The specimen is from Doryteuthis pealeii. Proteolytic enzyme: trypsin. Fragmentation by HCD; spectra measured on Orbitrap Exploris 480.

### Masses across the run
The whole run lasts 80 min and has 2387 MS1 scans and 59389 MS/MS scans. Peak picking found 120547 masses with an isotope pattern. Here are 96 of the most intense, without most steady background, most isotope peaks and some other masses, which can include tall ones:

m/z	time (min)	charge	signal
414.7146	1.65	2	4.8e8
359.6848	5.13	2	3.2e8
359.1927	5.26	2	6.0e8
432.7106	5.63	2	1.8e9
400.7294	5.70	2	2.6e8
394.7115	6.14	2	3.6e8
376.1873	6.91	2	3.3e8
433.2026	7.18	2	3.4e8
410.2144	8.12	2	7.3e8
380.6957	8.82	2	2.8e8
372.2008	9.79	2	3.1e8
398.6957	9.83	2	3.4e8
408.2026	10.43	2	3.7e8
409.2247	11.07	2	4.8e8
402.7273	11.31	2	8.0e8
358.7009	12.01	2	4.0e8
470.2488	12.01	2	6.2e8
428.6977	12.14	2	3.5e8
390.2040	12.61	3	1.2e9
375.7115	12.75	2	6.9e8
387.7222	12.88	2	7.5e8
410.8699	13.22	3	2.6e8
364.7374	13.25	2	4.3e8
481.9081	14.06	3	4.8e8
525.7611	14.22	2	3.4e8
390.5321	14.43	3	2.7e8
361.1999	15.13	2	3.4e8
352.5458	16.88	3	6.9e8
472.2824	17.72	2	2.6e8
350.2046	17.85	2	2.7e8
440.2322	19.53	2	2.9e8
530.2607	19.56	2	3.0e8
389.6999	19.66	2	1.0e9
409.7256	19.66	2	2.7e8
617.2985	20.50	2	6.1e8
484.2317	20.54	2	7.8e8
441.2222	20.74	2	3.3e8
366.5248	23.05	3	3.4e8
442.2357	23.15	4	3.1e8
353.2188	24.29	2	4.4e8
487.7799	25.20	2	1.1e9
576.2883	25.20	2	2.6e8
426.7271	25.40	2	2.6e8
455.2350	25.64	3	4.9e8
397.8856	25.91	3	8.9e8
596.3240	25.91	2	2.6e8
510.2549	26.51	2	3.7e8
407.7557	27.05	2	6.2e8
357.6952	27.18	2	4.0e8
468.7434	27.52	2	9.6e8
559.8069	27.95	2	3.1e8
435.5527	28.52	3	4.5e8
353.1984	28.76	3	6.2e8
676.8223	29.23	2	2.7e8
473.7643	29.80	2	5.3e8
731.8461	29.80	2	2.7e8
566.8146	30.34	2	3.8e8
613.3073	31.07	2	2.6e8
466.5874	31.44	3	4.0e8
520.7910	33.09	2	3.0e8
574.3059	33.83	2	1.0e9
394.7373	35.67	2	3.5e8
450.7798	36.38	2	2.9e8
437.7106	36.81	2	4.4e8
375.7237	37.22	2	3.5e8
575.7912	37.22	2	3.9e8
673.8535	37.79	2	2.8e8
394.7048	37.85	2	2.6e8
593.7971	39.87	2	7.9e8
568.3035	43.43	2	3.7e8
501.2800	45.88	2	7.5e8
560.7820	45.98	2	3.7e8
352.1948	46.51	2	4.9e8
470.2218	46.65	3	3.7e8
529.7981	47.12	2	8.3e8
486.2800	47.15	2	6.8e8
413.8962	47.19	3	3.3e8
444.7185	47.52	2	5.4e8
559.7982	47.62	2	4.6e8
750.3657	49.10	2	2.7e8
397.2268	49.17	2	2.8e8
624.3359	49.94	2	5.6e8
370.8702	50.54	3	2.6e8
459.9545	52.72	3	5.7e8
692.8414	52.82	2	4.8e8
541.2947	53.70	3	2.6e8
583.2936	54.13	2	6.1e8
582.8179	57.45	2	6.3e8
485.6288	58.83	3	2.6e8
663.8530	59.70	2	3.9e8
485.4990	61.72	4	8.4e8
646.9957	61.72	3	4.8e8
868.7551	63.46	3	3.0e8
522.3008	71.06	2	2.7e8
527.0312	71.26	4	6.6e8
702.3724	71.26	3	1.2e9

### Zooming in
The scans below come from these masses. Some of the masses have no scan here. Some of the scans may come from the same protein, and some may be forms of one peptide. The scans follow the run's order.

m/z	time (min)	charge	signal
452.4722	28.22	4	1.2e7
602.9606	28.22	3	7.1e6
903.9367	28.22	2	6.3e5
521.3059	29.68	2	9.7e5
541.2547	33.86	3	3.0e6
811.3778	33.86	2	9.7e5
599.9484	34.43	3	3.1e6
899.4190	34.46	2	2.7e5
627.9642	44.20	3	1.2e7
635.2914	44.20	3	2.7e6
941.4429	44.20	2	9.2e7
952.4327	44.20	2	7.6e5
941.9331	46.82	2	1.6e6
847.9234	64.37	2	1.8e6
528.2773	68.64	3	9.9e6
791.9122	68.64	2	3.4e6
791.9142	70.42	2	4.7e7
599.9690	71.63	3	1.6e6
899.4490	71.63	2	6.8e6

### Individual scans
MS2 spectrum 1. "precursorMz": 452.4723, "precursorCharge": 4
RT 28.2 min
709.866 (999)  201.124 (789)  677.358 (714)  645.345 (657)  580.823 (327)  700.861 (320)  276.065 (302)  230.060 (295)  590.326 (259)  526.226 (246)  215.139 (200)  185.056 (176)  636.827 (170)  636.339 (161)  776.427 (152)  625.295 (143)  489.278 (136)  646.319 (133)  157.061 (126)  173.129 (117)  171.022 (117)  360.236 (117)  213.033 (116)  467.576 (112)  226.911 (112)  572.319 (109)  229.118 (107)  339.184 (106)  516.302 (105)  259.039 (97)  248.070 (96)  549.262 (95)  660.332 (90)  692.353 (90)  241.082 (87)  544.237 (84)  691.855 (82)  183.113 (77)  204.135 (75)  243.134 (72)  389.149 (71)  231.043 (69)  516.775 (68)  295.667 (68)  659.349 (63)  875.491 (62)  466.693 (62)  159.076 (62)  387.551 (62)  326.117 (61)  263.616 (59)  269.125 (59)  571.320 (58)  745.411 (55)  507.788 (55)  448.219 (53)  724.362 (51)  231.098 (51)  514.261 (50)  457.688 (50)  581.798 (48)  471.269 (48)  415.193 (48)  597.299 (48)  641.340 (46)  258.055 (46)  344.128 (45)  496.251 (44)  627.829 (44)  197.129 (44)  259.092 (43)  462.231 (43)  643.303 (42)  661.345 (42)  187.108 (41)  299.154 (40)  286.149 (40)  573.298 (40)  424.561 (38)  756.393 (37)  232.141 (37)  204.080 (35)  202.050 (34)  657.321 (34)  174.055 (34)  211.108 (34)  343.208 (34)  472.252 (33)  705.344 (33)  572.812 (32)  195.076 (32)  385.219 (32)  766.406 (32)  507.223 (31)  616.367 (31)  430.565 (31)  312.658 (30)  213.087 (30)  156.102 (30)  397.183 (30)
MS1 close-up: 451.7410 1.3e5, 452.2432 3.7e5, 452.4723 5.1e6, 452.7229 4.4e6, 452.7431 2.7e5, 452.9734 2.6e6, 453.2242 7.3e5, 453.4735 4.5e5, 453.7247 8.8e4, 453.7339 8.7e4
Assigned peaks:
y2 +GK: 204.135
y3 +R: 360.236
y4 +E: 489.278
y5 +T: 590.326
y5++: 295.667
y6 +S: 677.358
y6++: 339.184
y7 +V: 776.427
y8 +V: 875.491
y9++ +R: 516.302
y10++ +E: 580.823
y10+++: 387.551
y11++ +E: 645.345
y11+++: 430.565
y12++ +E: 709.866
y13++ +L: 766.406
b2 +C(cam)D: 276.065
b3 +L: 389.149
b7++: 466.693
y2-NH3: 187.108
y3-NH3: 343.208
y4-H2O: 471.269
y4-NH3: 472.252
y5-H2O: 572.319
y5-NH3: 573.298
y6-H2O: 659.349
y6-NH3: 660.332
y9-NH3++: 507.788
y11-H2O++: 636.339
y11-NH3++: 636.827
y12-H2O++: 700.861
b2-H2O: 258.055
b7-H2O++: 457.688
b8-H2O++: 507.223
a2: 248.070
parent-NH3++++: 448.219
internal DL-CO: 201.124
internal TE-H2O: 213.087
internal LE-CO: 215.139
internal DL: 229.118
internal TE: 231.098
internal EE-H2O: 241.082
internal LE: 243.134
internal EE: 259.092
internal ER: 286.149
internal ERV: 385.219
internal EER-H2O: 397.183
internal EER: 415.193
internal EERV: 514.261
internal EEER: 544.237
Sequence: C(cam)DLEEERVVSTERGK (confident)
From: Rab3 (rab3, Q6BCV2, Doryteuthis pealeii)

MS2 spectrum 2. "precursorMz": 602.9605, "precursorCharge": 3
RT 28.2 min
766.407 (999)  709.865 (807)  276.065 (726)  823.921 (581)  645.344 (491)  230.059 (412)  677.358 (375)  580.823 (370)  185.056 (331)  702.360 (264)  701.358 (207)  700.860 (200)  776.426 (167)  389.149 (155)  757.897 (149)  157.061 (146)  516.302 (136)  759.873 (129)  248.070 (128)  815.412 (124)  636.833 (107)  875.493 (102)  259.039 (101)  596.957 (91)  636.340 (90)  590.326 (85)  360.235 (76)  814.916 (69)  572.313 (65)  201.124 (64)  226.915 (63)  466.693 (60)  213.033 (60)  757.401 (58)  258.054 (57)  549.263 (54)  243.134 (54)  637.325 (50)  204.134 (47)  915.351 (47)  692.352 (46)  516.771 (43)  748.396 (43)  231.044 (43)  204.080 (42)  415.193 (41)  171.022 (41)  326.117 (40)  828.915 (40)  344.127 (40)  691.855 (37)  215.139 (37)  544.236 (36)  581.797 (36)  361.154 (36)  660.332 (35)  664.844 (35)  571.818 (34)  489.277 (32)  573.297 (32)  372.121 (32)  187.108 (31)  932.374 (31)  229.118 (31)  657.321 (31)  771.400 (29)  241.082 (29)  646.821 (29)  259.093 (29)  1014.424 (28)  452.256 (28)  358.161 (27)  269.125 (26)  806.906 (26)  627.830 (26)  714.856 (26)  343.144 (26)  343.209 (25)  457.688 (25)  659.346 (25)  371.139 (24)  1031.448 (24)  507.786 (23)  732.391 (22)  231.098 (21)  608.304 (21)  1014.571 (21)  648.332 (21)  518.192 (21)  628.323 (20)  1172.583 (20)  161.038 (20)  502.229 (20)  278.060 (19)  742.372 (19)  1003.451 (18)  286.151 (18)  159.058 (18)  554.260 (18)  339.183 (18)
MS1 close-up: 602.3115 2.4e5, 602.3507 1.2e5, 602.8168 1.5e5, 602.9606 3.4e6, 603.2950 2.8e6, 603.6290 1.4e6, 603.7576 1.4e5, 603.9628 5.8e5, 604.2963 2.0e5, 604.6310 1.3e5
The same neutral mass as scan 1, in a different charge state and at about the same time. The peaks in common include scan 1's y6++, y7, y8, y9++, y10++, y11++, y12++ and y13++.
Assigned peaks:
y2 +GK: 204.134
y3 +R: 360.235
y4 +E: 489.277
y5 +T: 590.326
y6 +S: 677.358
y6++: 339.183
y7 +V: 776.426
y8 +V: 875.493
y9++ +R: 516.302
y10++ +E: 580.823
y11++ +E: 645.344
y12++ +E: 709.865
y13++ +L: 766.407
y14++ +D: 823.921
b2 +C(cam)D: 276.065
b3 +L: 389.149
b4 +E: 518.192
b7 +EER: 932.374
b7++: 466.693
b8 +V: 1031.448
y2-NH3: 187.108
y3-NH3: 343.209
y5-H2O: 572.313
y5-NH3: 573.297
y6-H2O: 659.346
y6-NH3: 660.332
y9-NH3: 1014.571
y9-NH3++: 507.786
y10-H2O++: 571.818
y11-H2O++: 636.340
y11-NH3++: 636.833
y12-H2O++: 700.860
y12-NH3++: 701.358
y13-H2O++: 757.401
y13-NH3++: 757.897
y14-H2O++: 814.916
y14-NH3++: 815.412
b2-H2O: 258.054
b3-H2O: 371.139
b7-NH3: 915.351
b7-H2O++: 457.688
b8-NH3: 1014.424
a2: 248.070
a3: 361.154
a8: 1003.451
parent-H2O+++: 596.957
internal DL-CO: 201.124
internal LE-CO: 215.139
internal DL: 229.118
internal TE: 231.098
internal EE-H2O: 241.082
internal LE: 243.134
internal EE: 259.093
internal ER: 286.151
internal DLE: 358.161
internal EER: 415.193
internal EEER: 544.236
Sequence: C(cam)DLEEERVVSTERGK (confident)
From: Rab3 (rab3, Q6BCV2, Doryteuthis pealeii)

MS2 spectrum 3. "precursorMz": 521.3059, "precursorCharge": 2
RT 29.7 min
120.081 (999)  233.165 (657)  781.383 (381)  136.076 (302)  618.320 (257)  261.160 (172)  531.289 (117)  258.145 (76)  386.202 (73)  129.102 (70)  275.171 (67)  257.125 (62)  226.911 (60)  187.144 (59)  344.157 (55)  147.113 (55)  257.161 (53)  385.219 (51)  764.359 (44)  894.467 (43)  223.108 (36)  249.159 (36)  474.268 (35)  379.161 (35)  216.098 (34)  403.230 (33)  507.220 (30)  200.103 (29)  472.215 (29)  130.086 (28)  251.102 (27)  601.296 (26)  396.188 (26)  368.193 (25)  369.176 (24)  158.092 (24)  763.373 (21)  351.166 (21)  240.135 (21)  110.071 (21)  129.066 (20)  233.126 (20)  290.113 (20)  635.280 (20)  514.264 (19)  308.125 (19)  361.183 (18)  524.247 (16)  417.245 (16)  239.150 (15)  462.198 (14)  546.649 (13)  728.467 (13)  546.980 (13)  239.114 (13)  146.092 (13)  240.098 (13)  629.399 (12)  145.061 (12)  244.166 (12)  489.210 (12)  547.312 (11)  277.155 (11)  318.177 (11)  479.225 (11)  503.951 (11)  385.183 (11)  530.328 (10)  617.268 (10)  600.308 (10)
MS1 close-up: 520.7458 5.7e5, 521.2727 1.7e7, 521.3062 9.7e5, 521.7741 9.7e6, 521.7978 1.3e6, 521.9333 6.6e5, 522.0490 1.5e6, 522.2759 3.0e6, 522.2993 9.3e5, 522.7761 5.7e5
Assigned peaks:
y1 +K: 147.113
y3 +GN: 318.177
y4 +V: 417.245
y5 +L: 530.328
y6 +V: 629.399
y7 +V: 728.467
y1-H2O: 129.102
y1-NH3: 130.086
b4-NH3: 396.188
a2: 158.092
Sequence: NAQVVLVGNK (fairly confident)
From: Rab3 (rab3, Q6BCV2, Doryteuthis pealeii)

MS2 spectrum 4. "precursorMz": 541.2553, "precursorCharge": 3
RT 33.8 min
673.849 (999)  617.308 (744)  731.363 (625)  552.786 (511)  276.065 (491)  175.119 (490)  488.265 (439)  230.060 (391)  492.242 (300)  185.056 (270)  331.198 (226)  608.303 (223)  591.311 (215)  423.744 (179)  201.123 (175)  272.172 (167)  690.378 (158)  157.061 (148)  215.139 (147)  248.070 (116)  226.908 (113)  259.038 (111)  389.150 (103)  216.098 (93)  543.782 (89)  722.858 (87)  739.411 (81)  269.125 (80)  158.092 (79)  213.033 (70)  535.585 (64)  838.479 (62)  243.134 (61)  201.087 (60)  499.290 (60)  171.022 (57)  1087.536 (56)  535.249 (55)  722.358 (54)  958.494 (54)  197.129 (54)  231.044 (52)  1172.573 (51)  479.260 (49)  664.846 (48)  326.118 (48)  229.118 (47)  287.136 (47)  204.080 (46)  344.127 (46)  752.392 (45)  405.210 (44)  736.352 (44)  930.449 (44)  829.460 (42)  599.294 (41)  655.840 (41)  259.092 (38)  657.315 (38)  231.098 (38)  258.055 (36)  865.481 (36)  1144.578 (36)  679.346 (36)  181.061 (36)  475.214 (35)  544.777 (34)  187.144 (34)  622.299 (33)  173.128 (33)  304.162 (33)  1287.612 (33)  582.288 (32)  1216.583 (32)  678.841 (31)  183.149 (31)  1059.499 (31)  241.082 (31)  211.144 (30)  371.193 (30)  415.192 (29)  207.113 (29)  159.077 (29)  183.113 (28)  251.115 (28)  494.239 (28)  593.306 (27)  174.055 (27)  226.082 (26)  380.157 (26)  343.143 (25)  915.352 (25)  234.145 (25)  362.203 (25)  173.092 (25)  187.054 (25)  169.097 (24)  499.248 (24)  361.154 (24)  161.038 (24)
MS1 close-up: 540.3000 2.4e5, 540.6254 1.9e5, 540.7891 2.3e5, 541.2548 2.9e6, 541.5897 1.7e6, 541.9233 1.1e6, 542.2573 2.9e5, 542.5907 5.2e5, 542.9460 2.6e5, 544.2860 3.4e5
Compared with scan 2, this peptide measures about 185.12 Da lighter. Recurring here: that scan's b2 and b3. Shifted by that mass: that scan's y3 to 175.119 (y1 here), y4 to 304.162 (y2 here), y5 to 405.210 (y3 here), y6 to 492.242 (y4 here), y7 to 591.311 (y5 here).
Assigned peaks:
y1 +R: 175.119
y2 +E: 304.162
y3 +T: 405.210
y4 +S: 492.242
y5 +V: 591.311
y6 +V: 690.378
y7++ +R: 423.744
y8++ +E: 488.265
y9++ +E: 552.786
y10++ +E: 617.308
y11++ +L: 673.849
y12++ +D: 731.363
b2 +C(cam)D: 276.065
b3 +L: 389.150
y1-NH3: 158.092
y2-NH3: 287.136
y4-NH3: 475.214
y7-NH3: 829.460
y8-NH3: 958.494
y8-H2O++: 479.260
y9-NH3: 1087.536
y9-H2O++: 543.782
y10-NH3: 1216.583
y10-H2O++: 608.303
y11-H2O++: 664.846
y12-H2O++: 722.358
b2-H2O: 258.055
b7-NH3: 915.352
a2: 248.070
a3: 361.154
parent-H2O+++: 535.249
internal DL-CO: 201.123
internal LE-CO: 215.139
internal DL: 229.118
internal TE: 231.098
internal EE-H2O: 241.082
internal LE: 243.134
internal EE: 259.092
internal EER: 415.192
parent-H2O+++ iso1: 535.585
y12-H2O++ iso1: 722.858
Sequence: C(cam)DLEEERVVSTER (confident)
From: Rab3 (rab3, Q6BCV2, Doryteuthis pealeii)

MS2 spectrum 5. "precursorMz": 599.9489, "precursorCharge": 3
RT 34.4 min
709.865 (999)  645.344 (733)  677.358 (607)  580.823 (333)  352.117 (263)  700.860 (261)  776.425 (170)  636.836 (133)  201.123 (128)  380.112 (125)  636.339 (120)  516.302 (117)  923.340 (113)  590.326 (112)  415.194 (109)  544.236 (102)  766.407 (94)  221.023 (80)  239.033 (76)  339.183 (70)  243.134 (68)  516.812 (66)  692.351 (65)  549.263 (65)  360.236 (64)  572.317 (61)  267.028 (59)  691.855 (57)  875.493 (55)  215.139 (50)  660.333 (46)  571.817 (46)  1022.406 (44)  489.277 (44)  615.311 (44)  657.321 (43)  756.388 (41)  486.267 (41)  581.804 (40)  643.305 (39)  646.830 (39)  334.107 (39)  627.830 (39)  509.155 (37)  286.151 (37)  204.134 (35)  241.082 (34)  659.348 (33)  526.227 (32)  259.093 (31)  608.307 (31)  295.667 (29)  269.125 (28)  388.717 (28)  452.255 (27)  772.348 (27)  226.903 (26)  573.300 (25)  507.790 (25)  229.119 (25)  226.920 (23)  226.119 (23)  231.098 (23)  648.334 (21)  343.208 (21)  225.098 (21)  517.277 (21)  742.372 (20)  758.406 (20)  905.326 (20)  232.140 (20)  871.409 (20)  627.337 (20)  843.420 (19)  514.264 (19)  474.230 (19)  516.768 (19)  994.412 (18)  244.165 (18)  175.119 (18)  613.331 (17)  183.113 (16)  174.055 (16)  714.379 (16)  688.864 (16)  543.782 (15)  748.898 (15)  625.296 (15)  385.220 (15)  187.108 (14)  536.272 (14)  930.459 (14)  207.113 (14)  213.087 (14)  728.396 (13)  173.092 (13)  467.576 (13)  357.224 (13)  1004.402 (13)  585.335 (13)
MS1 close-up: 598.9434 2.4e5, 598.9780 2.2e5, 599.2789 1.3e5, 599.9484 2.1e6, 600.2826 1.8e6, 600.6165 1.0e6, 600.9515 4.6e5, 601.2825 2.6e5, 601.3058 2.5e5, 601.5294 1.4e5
Against scan 2, this peptide measures about 9.03 Da lighter. Recurring here: that scan's y6++, y7, y8, y9++, y10++, y11++, y12++ and y13++. Moved by the same mass: that scan's b2 to 267.028, b3 to 380.112, b4 to 509.155, b7 to 923.340, b8 to 1022.406.
Assigned peaks:
y2 +GK: 204.134
y3 +R: 360.236
y4 +E: 489.277
y5 +T: 590.326
y5++: 295.667
y6 +S: 677.358
y6++: 339.183
y7 +V: 776.425
y7++: 388.717
y8 +V: 875.493
y9++ +R: 516.302
y10++ +E: 580.823
y11++ +E: 645.344
y12++ +E: 709.865
y13++ +L: 766.407
b2 +C(triox)D: 267.028
b3 +L: 380.112
b4 +E: 509.155
b7 +EER: 923.340
b8 +V: 1022.406
y2-NH3: 187.108
y3-NH3: 343.208
y5-H2O: 572.317
y5-NH3: 573.300
y6-H2O: 659.348
y6-NH3: 660.333
y9-NH3++: 507.790
y10-H2O++: 571.817
y11-H2O++: 636.339
y11-NH3++: 636.836
y12-H2O++: 700.860
b7-H2O: 905.326
b8-H2O: 1004.402
a2: 239.033
a3: 352.117
a8: 994.412
internal DL-CO: 201.123
internal TE-H2O: 213.087
internal LE-CO: 215.139
internal DL: 229.119
internal TE: 231.098
internal EE-H2O: 241.082
internal LE: 243.134
internal EE: 259.093
internal ER: 286.151
internal ERV: 385.220
internal EER: 415.194
internal STER: 474.230
internal EERV: 514.264
internal EEER: 544.236
Sequence: C(triox)DLEEERVVSTERGK (fairly confident)
From: Rab3 (rab3, Q6BCV2, Doryteuthis pealeii)

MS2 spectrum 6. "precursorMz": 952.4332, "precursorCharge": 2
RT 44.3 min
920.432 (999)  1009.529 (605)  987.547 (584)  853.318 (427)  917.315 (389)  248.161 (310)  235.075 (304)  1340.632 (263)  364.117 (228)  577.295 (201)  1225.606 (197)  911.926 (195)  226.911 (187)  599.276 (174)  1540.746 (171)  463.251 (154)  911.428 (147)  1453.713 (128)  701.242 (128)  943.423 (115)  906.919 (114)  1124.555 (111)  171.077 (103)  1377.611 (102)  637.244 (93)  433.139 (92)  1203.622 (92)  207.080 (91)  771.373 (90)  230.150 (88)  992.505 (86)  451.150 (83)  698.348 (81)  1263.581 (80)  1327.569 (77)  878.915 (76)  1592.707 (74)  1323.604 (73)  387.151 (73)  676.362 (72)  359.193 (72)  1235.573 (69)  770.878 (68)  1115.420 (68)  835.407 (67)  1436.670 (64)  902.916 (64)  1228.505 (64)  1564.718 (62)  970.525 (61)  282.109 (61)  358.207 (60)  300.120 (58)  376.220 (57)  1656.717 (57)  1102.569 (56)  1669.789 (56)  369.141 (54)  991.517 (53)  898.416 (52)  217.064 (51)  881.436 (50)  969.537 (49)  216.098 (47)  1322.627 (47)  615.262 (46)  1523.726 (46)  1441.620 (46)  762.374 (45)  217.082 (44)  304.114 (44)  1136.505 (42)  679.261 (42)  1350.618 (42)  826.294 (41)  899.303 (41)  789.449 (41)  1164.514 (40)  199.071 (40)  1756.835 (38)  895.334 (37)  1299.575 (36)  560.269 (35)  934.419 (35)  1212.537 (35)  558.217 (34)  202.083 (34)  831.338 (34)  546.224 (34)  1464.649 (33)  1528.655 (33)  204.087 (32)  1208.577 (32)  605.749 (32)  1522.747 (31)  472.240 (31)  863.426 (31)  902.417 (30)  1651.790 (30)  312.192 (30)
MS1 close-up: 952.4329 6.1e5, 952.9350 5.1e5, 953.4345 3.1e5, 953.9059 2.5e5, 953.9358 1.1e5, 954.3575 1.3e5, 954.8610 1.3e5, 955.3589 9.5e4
Assigned peaks:
y2 +TK: 248.161
y3 +Q: 376.220
y4 +S: 463.251
y5 +N: 577.295
y6 +V: 676.362
y7 +L: 789.449
y9 +PT: 987.547
y10 +D(na): 1124.555
y11 +T: 1225.606
y12 +D: 1340.632
y13 +L: 1453.713
y14 +S: 1540.746
y14++: 770.878
y15 +E: 1669.789
y15++: 835.407
y16 +S: 1756.835
y16++: 878.915
b2 +M(ox)S: 235.075
b3 +E: 364.117
b4 +S: 451.150
b6 +LD: 679.261
b8 +TD(na): 917.315
b10 +PT: 1115.420
b11 +L: 1228.505
b12 +V: 1327.569
b13 +N: 1441.620
b14 +S: 1528.655
b15 +Q: 1656.717
y2-H2O: 230.150
y3-H2O: 358.207
y3-NH3: 359.193
y5-NH3: 560.269
y9-H2O: 969.537
y9-NH3: 970.525
y11-NH3: 1208.577
y12-H2O: 1322.627
y12-NH3: 1323.604
y14-H2O: 1522.747
y14-NH3: 1523.726
y15-H2O: 1651.790
b2-CH4SO: 171.077
b2-H2O: 217.064
b3-CH4SO: 300.120
b4-CH4SO: 387.151
b4-H2O: 433.139
b5-H2O: 546.224
b6-CH4SO: 615.262
b8-CH4SO: 853.318
b8-H2O: 899.303
b12-CH4SO: 1263.581
b13-CH4SO: 1377.611
b14-CH4SO: 1464.649
b15-CH4SO: 1592.707
a2: 207.080
a12: 1299.575
parent-CH4SO++: 920.432
parent-H2O++: 943.423
internal SE-H2O: 199.071
internal NS: 202.083
internal SQ: 216.098
internal SE: 217.082
internal SES: 304.114
internal PTL: 312.192
y14++ iso1: 771.373
Sequence: M(ox)SESLDTDPTLVNSQTK with a sodium ion in place of a proton (+21.982 Da); the site is not settled (fairly confident)
From: Rab3 (rab3, Q6BCV2, Doryteuthis pealeii)

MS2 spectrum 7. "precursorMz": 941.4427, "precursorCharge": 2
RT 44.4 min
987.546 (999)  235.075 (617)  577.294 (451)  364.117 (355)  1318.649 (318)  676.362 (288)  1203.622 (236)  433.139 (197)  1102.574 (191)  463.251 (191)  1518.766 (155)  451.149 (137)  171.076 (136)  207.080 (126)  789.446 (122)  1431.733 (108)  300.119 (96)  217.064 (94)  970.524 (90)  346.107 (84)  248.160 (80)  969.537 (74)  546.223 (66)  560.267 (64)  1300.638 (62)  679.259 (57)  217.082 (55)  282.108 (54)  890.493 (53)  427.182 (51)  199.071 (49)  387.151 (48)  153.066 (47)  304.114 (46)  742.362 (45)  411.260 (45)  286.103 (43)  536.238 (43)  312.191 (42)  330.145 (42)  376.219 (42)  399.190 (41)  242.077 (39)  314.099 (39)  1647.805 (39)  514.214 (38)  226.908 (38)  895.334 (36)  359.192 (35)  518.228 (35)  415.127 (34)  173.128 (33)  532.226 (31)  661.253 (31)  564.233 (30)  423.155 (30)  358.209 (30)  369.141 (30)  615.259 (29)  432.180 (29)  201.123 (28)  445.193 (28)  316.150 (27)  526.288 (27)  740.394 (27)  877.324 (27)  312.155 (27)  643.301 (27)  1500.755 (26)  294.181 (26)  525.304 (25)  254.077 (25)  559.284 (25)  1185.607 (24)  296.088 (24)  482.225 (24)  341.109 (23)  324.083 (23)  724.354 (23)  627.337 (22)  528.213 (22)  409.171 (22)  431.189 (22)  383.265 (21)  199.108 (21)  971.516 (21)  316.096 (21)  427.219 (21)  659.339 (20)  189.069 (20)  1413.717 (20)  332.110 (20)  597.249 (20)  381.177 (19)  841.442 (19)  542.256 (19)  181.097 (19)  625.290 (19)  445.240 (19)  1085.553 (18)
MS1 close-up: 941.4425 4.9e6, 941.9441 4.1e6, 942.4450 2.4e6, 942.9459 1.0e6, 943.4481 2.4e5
Against scan 6, this peptide measures about 21.98 Da lighter. Shared peaks include that scan's b6, y2, y3, y4, y5, y6, y7 and y9. Moved by the same mass: scan 6's b8 to 895.334, y10 to 1102.574, y11 to 1203.622, y12 to 1318.649, y13 to 1431.733.
Assigned peaks:
y2 +TK: 248.160
y3 +Q: 376.219
y4 +S: 463.251
y5 +N: 577.294
y6 +V: 676.362
y7 +L: 789.446
y8 +T: 890.493
y9 +P: 987.546
y10 +D: 1102.574
y11 +T: 1203.622
y12 +D: 1318.649
y13 +L: 1431.733
y14 +S: 1518.766
y15 +E: 1647.805
b2 +M(ox)S: 235.075
b3 +E: 364.117
b4 +S: 451.149
b5 +L: 564.233
b6 +D: 679.259
b8 +TD: 895.334
y3-H2O: 358.209
y3-NH3: 359.192
y4-H2O: 445.240
y5-H2O: 559.284
y5-NH3: 560.267
y6-NH3: 659.339
y9-H2O: 969.537
y9-NH3: 970.524
y10-NH3: 1085.553
y11-H2O: 1185.607
y12-H2O: 1300.638
y13-H2O: 1413.717
y14-H2O: 1500.755
b2-CH4SO: 171.076
b2-H2O: 217.064
b3-CH4SO: 300.119
b3-H2O: 346.107
b4-CH4SO: 387.151
b4-H2O: 433.139
b5-H2O: 546.223
b6-CH4SO: 615.259
b6-H2O: 661.253
b8-H2O: 877.324
a2: 207.080
a4: 423.155
a5: 536.238
internal SL-CO: 173.128
internal PT-H2O: 181.097
internal SE-H2O: 199.071
internal PT: 199.108
internal SL: 201.123
internal SE: 217.082
internal SES-H2O: 286.103
internal PTL-H2O: 294.181
internal SES: 304.114
internal PTL: 312.191
internal DTD-H2O: 314.099
internal SLD: 316.150
internal DTD: 332.110
internal PTLV: 411.260
internal DPTL: 427.219
internal NSQT: 431.189
internal ESLD: 445.193
internal PTLVN: 525.304
Sequence: M(ox)SESLDTDPTLVNSQTK (confident)
From: Rab3 (rab3, Q6BCV2, Doryteuthis pealeii)

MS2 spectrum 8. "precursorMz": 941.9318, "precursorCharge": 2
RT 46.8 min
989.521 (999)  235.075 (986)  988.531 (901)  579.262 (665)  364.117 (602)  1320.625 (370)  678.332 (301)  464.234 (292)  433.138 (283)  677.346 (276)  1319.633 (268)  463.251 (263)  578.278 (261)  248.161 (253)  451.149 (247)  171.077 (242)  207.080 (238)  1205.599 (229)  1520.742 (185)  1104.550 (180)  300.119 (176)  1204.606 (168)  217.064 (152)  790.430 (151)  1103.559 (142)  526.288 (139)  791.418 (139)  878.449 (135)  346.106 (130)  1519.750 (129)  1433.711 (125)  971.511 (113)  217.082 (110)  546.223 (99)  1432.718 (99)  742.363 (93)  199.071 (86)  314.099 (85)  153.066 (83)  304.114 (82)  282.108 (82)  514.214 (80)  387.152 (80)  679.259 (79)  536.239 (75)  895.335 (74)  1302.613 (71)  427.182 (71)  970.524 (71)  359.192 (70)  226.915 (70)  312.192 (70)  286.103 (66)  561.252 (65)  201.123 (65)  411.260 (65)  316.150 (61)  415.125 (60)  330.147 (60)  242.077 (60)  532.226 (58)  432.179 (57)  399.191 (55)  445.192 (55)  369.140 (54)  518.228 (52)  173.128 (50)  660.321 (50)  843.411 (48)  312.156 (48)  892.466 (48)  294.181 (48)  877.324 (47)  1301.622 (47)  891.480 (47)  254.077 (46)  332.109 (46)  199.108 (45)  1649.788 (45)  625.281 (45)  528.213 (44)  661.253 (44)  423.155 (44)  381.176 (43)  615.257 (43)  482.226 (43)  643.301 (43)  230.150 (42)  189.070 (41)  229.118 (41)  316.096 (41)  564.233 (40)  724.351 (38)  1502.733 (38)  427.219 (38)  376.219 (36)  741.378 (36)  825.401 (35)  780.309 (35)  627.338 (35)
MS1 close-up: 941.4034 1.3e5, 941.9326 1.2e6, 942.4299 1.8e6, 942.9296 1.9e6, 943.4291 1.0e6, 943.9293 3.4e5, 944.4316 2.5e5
Relative to scan 7, this peptide measures about 0.98 Da heavier. Shared peaks include that scan's b3, b4, b5, b6, b8, y2, y3 and y4. Shifted by that mass: scan 7's y5 to 578.278, y6 to 677.346, y7 to 790.430, y8 to 891.480, y9 to 988.531.
Assigned peaks:
y2 +TK: 248.161
y3 +Q: 376.219
y4 +S: 463.251
y5 +N(deam): 578.278
y6 +V: 677.346
y7 +L: 790.430
y8 +T: 891.480
y9 +P: 988.531
y10 +D: 1103.559
y11 +T: 1204.606
y12 +D: 1319.633
y12++: 660.321
y13 +L: 1432.718
y14 +S: 1519.750
b2 +M(ox)S: 235.075
b3 +E: 364.117
b4 +S: 451.149
b5 +L: 564.233
b6 +D: 679.259
b7 +T: 780.309
b8 +D: 895.335
y2-H2O: 230.150
y3-NH3: 359.192
y5-NH3: 561.252
y9-H2O: 970.524
y9-NH3: 971.511
y12-H2O: 1301.622
y12-NH3: 1302.613
y14-NH3: 1502.733
b2-CH4SO: 171.077
b2-H2O: 217.064
b3-CH4SO: 300.119
b3-H2O: 346.106
b4-CH4SO: 387.152
b4-H2O: 433.138
b5-H2O: 546.223
b6-H2O: 661.253
b8-H2O: 877.324
a2: 207.080
a4: 423.155
a5: 536.239
internal SL-CO: 173.128
internal SE-H2O: 199.071
internal PT: 199.108
internal SL: 201.123
internal SE: 217.082
internal LD: 229.118
internal SES-H2O: 286.103
internal PTL-H2O: 294.181
internal SES: 304.114
internal PTL: 312.192
internal DTD-H2O: 314.099
internal SLD: 316.150
internal DTD: 332.109
internal PTLV: 411.260
internal DPTL: 427.219
internal ESLD: 445.192
internal PTLVN(deam): 526.288
y12 iso1: 1320.625
y13 iso1: 1433.711
y14 iso1: 1520.742
Sequence: M(ox)SESLDTDPTLVN(deam)SQTK (leaning); else M(ox)SESLDTDPTLVNSQ(deam)TK (doubtful)
Same sequence; the site is what is uncertain.
From: Rab3 (rab3, Q6BCV2, Doryteuthis pealeii)

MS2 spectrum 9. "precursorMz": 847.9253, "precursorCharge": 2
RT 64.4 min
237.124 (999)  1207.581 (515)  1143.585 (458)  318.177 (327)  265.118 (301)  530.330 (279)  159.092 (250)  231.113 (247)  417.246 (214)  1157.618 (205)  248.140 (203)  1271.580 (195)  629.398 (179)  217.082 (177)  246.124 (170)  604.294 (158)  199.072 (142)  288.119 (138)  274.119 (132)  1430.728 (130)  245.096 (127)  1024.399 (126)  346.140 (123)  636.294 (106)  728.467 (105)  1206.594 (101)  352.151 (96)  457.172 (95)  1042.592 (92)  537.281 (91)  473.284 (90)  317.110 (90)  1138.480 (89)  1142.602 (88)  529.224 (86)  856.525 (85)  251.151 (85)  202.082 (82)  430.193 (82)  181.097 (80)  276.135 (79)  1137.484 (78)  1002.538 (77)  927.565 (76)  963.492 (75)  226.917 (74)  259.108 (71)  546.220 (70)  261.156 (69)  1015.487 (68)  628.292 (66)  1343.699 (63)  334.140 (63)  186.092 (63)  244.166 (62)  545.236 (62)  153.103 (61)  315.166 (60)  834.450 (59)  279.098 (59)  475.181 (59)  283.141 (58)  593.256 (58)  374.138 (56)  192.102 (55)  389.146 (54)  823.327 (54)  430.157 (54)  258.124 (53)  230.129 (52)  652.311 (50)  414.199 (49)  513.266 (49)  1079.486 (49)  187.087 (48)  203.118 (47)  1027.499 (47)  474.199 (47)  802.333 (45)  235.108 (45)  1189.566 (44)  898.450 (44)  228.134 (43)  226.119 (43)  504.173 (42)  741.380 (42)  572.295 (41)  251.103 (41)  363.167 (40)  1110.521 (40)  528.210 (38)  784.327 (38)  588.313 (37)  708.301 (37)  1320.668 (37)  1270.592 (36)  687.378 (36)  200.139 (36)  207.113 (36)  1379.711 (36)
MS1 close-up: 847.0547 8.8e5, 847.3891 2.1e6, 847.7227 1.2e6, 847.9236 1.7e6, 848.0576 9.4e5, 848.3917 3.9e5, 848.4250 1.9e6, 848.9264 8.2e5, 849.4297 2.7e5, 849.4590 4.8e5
Against scan 3, this peptide measures about 653.24 Da heavier. The peaks in common include scan 3's y3, y4, y5, y6 and y7.
Assigned peaks:
y2 +NK: 261.156
y3 +G: 318.177
y4 +V: 417.246
y5 +L: 530.330
y6 +V: 629.398
y7 +V: 728.467
y8 +Q: 856.525
y9 +A: 927.565
y10 +N(deam): 1042.592
y11 +D: 1157.618
y12 +W: 1343.699
y13 +S: 1430.728
b2 +TY: 265.118
b3 +S: 352.151
b3-H2O: 334.140
a2: 237.124
internal SWD: 389.146
internal N(deam)AQV: 414.199
internal DN(deam)AQ: 430.157
internal SWDN(deam): 504.173
imm(W): 159.092
Sequence: TYSWDN(deam)AQVVLVGNK (confident)
From: Rab3 (rab3, Q6BCV2, Doryteuthis pealeii)

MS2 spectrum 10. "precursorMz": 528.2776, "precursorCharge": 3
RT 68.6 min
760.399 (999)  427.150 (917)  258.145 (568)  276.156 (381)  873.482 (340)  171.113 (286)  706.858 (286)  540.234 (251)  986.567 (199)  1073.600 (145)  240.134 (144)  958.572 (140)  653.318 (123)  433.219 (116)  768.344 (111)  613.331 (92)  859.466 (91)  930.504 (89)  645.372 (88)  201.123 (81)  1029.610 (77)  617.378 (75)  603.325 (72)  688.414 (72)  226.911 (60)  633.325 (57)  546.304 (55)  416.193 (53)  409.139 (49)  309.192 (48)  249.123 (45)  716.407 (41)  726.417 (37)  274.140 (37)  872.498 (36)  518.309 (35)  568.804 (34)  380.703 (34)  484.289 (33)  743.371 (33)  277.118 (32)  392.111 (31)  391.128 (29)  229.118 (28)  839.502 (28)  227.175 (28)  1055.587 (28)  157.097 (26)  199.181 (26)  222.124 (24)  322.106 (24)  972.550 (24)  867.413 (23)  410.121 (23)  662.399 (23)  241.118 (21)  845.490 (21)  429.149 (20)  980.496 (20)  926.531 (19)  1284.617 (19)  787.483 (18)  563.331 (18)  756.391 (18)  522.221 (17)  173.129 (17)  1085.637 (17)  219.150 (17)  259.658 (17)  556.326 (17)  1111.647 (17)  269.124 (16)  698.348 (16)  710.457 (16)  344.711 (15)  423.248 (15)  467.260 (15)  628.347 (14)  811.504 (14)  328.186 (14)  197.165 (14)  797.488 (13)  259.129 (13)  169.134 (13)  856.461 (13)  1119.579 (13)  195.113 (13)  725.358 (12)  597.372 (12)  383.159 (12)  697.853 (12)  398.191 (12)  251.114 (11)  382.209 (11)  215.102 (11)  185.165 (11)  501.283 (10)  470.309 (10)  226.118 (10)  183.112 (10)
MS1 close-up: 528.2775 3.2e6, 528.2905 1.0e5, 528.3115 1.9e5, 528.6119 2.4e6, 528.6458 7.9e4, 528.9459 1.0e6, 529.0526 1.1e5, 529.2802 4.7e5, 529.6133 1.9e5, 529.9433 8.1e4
Assigned peaks:
y2 +EK: 276.156
y3 +C(triox): 427.150
y4 +I: 540.234
y5 +I: 653.318
y6 +D: 768.344
y7 +V: 867.413
y8 +L: 980.496
y9++ +R: 568.804
y10++ +E: 633.325
y11++ +F: 706.858
y12++ +V: 756.391
b2 +AV: 171.113
b5 +FER: 603.325
b6 +L: 716.407
b8 +VD: 930.504
y2-H2O: 258.145
y2-NH3: 259.129
y3-H2O: 409.139
y3-NH3: 410.121
y4-H2O: 522.221
y9-NH3: 1119.579
y11-H2O++: 697.853
y11-NH3++: 698.348
a6: 688.414
internal II-CO: 199.181
internal DI-CO: 201.123
internal VD: 215.102
internal II: 227.175
internal DI: 229.118
internal FE-CO: 249.123
internal FE: 277.118
internal LVD: 328.186
internal FER: 433.219
internal RLVD: 484.289
internal FERL: 546.304
Sequence: AVFERLVDIIC(triox)EK (fairly confident)
From: Rab3 (rab3, Q6BCV2, Doryteuthis pealeii)

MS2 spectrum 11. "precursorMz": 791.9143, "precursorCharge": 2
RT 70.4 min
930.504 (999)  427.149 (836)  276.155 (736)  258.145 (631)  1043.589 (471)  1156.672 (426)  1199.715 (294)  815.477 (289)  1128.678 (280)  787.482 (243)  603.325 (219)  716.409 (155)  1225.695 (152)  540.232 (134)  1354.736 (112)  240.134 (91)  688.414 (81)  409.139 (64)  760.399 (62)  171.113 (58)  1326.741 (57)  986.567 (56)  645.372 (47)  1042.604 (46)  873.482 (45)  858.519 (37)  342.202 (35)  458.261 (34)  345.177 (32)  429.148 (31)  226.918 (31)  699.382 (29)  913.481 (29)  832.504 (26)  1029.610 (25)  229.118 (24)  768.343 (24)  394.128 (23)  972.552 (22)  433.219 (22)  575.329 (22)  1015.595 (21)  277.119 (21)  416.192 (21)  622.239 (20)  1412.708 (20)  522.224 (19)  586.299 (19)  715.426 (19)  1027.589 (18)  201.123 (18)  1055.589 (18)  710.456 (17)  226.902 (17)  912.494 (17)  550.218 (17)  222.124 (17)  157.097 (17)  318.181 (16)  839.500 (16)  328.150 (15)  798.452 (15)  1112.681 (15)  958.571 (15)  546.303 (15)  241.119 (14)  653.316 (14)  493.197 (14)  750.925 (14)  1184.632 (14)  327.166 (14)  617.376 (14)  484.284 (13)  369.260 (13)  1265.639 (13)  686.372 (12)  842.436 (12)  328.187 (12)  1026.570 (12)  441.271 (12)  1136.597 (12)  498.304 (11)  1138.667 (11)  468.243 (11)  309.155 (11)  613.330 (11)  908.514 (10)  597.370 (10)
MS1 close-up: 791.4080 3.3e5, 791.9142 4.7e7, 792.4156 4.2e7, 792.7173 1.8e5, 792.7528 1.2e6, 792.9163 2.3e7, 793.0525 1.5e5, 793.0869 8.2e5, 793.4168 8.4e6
Same neutral mass as scan 10, in a different charge state, but 2 min later. The peaks in common include that scan's b5, b6, b8, y2, y3, y4, y5 and y6.
Assigned peaks:
y2 +EK: 276.155
y3 +C(triox): 427.149
y4 +I: 540.232
y5 +I: 653.316
y6 +D: 768.343
y9 +RLV: 1136.597
y10 +E: 1265.639
y11 +F: 1412.708
b2 +AV: 171.113
b3 +F: 318.181
b5 +ER: 603.325
b6 +L: 716.409
b7 +V: 815.477
b8 +D: 930.504
b9 +I: 1043.589
b10 +I: 1156.672
y2-H2O: 258.145
y3-H2O: 409.139
y4-H2O: 522.224
b5-NH3: 586.299
b6-NH3: 699.382
b7-NH3: 798.452
b8-H2O: 912.494
b8-NH3: 913.481
b9-NH3: 1026.570
b10-H2O: 1138.667
a5: 575.329
a6: 688.414
a7: 787.482
a9: 1015.595
a10: 1128.678
internal DI-CO: 201.123
internal DI: 229.118
internal FE: 277.119
internal LVD: 328.187
internal DII: 342.202
internal RLV: 369.260
internal IC(triox)E: 394.128
internal FER: 433.219
internal LVDI: 441.271
internal DIIC(triox): 493.197
internal ERLV: 498.304
internal FERL: 546.303
Sequence: AVFERLVDIIC(triox)EK (fairly confident)
From: Rab3 (rab3, Q6BCV2, Doryteuthis pealeii)

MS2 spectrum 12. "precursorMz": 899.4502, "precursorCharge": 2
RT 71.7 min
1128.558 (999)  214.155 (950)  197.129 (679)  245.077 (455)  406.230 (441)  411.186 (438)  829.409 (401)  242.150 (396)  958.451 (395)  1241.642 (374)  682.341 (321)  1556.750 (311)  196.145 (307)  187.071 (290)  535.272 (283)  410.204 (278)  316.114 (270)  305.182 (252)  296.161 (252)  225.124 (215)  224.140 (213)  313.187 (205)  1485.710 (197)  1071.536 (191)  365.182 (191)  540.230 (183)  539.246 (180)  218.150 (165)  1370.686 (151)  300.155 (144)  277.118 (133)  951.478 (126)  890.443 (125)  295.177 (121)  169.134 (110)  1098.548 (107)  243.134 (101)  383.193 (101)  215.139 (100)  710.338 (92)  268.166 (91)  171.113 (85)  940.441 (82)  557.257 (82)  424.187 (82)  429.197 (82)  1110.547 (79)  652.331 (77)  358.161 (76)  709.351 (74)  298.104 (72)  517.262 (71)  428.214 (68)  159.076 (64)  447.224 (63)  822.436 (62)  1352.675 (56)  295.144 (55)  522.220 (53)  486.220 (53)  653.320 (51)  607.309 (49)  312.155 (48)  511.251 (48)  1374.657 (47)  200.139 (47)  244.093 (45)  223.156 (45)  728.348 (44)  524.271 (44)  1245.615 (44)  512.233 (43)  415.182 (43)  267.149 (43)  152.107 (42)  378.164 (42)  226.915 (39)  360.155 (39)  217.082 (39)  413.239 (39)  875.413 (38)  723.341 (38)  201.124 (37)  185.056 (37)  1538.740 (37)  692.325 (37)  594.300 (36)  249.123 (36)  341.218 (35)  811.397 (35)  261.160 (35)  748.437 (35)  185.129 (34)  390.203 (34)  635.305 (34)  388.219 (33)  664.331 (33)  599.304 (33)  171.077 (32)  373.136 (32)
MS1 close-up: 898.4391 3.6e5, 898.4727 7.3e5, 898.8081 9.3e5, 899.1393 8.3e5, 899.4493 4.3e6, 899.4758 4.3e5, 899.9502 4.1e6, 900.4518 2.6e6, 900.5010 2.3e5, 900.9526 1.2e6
Assigned peaks:
y2 +AK: 218.150
y3 +S: 305.182
y4 +T: 406.230
y5 +E: 535.272
y6 +F: 682.341
y7 +F: 829.409
y8 +E: 958.451
y9 +L: 1071.536
y10 +G: 1128.558
y11 +L: 1241.642
y12 +Q(deam): 1370.686
y13 +D: 1485.710
y14 +A: 1556.750
b2 +QL: 242.150
b3 +A: 313.187
b4 +D: 428.214
b5 +Q(deam): 557.257
y2-H2O: 200.139
y2-NH3: 201.124
y4-H2O: 388.219
y5-H2O: 517.262
y6-H2O: 664.331
y7-H2O: 811.397
y8-H2O: 940.441
y10-H2O: 1110.547
y12-H2O: 1352.675
y14-H2O: 1538.740
b2-H2O: 224.140
b2-NH3: 225.124
b3-H2O: 295.177
b3-NH3: 296.161
b4-H2O: 410.204
b4-NH3: 411.186
b5-H2O: 539.246
b5-NH3: 540.230
b6-H2O: 652.331
b6-NH3: 653.320
b7-H2O: 709.351
b7-NH3: 710.338
b8-H2O: 822.436
b9-H2O: 951.478
b10-H2O: 1098.548
b11-H2O: 1245.615
b12-H2O: 1374.657
a2: 214.155
parent-H2O++: 890.443
internal SA: 159.076
internal LG: 171.113
internal LA: 185.129
internal AD: 187.071
internal Q(deam)L-CO: 215.139
internal DQ(deam)-CO: 217.082
internal Q(deam)L: 243.134
internal DQ(deam): 245.077
internal EF-CO: 249.123
internal FF-CO: 267.149
internal EF: 277.118
internal FF: 295.144
internal LAD: 300.155
internal ADQ(deam): 316.114
internal DQ(deam)L: 358.161
internal FET-H2O: 360.155
internal FET: 378.164
internal LEF: 390.203
internal Q(deam)LGL: 413.239
internal DQ(deam)LG: 415.182
internal EFF: 424.187
internal LADQ(deam): 429.197
internal GLEF: 447.224
Sequence: QLADQ(deam)LGLEFFETSAK (confident)
From: Rab3 (rab3, Q6BCV2, Doryteuthis pealeii)

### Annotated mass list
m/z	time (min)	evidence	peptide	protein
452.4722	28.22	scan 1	C(cam)DLEEERVVSTERGK	rab3
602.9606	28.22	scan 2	C(cam)DLEEERVVSTERGK	rab3
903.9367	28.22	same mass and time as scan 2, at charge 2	C(cam)DLEEERVVSTERGK	rab3
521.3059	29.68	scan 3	NAQVVLVGNK	rab3
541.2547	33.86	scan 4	C(cam)DLEEERVVSTER	rab3
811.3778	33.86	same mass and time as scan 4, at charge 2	C(cam)DLEEERVVSTER	rab3
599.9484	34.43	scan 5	C(triox)DLEEERVVSTERGK	rab3
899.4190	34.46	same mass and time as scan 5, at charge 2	C(triox)DLEEERVVSTERGK	rab3
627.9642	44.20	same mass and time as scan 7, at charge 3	M(ox)SESLDTDPTLVNSQTK	rab3
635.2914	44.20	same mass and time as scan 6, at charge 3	M(ox)SESLDTDPTLVNSQTK with a sodium ion in place of a proton (+21.982 Da) (unlocalised)	rab3
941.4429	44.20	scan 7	M(ox)SESLDTDPTLVNSQTK	rab3
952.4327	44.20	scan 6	M(ox)SESLDTDPTLVNSQTK with a sodium ion in place of a proton (+21.982 Da); the site is not settled	rab3
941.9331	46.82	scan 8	M(ox)SESLDTDPTLVN(deam)SQTK (site uncertain)	rab3
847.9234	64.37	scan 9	TYSWDN(deam)AQVVLVGNK	rab3
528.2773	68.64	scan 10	AVFERLVDIIC(triox)EK	rab3
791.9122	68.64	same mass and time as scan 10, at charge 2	AVFERLVDIIC(triox)EK	rab3
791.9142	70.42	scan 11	AVFERLVDIIC(triox)EK	rab3
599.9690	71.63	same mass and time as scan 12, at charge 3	QLADQ(deam)LGLEFFETSAK	rab3
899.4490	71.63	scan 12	QLADQ(deam)LGLEFFETSAK	rab3

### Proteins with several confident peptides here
- Scans 1, 2, 3, 4, 5, 6, 7, 8, 9, 10, 11 and 12: 7 peptides of Rab3 (rab3, Q6BCV2, Doryteuthis pealeii). These scans cover residues 122-167 and 174-203 of its 220 residues.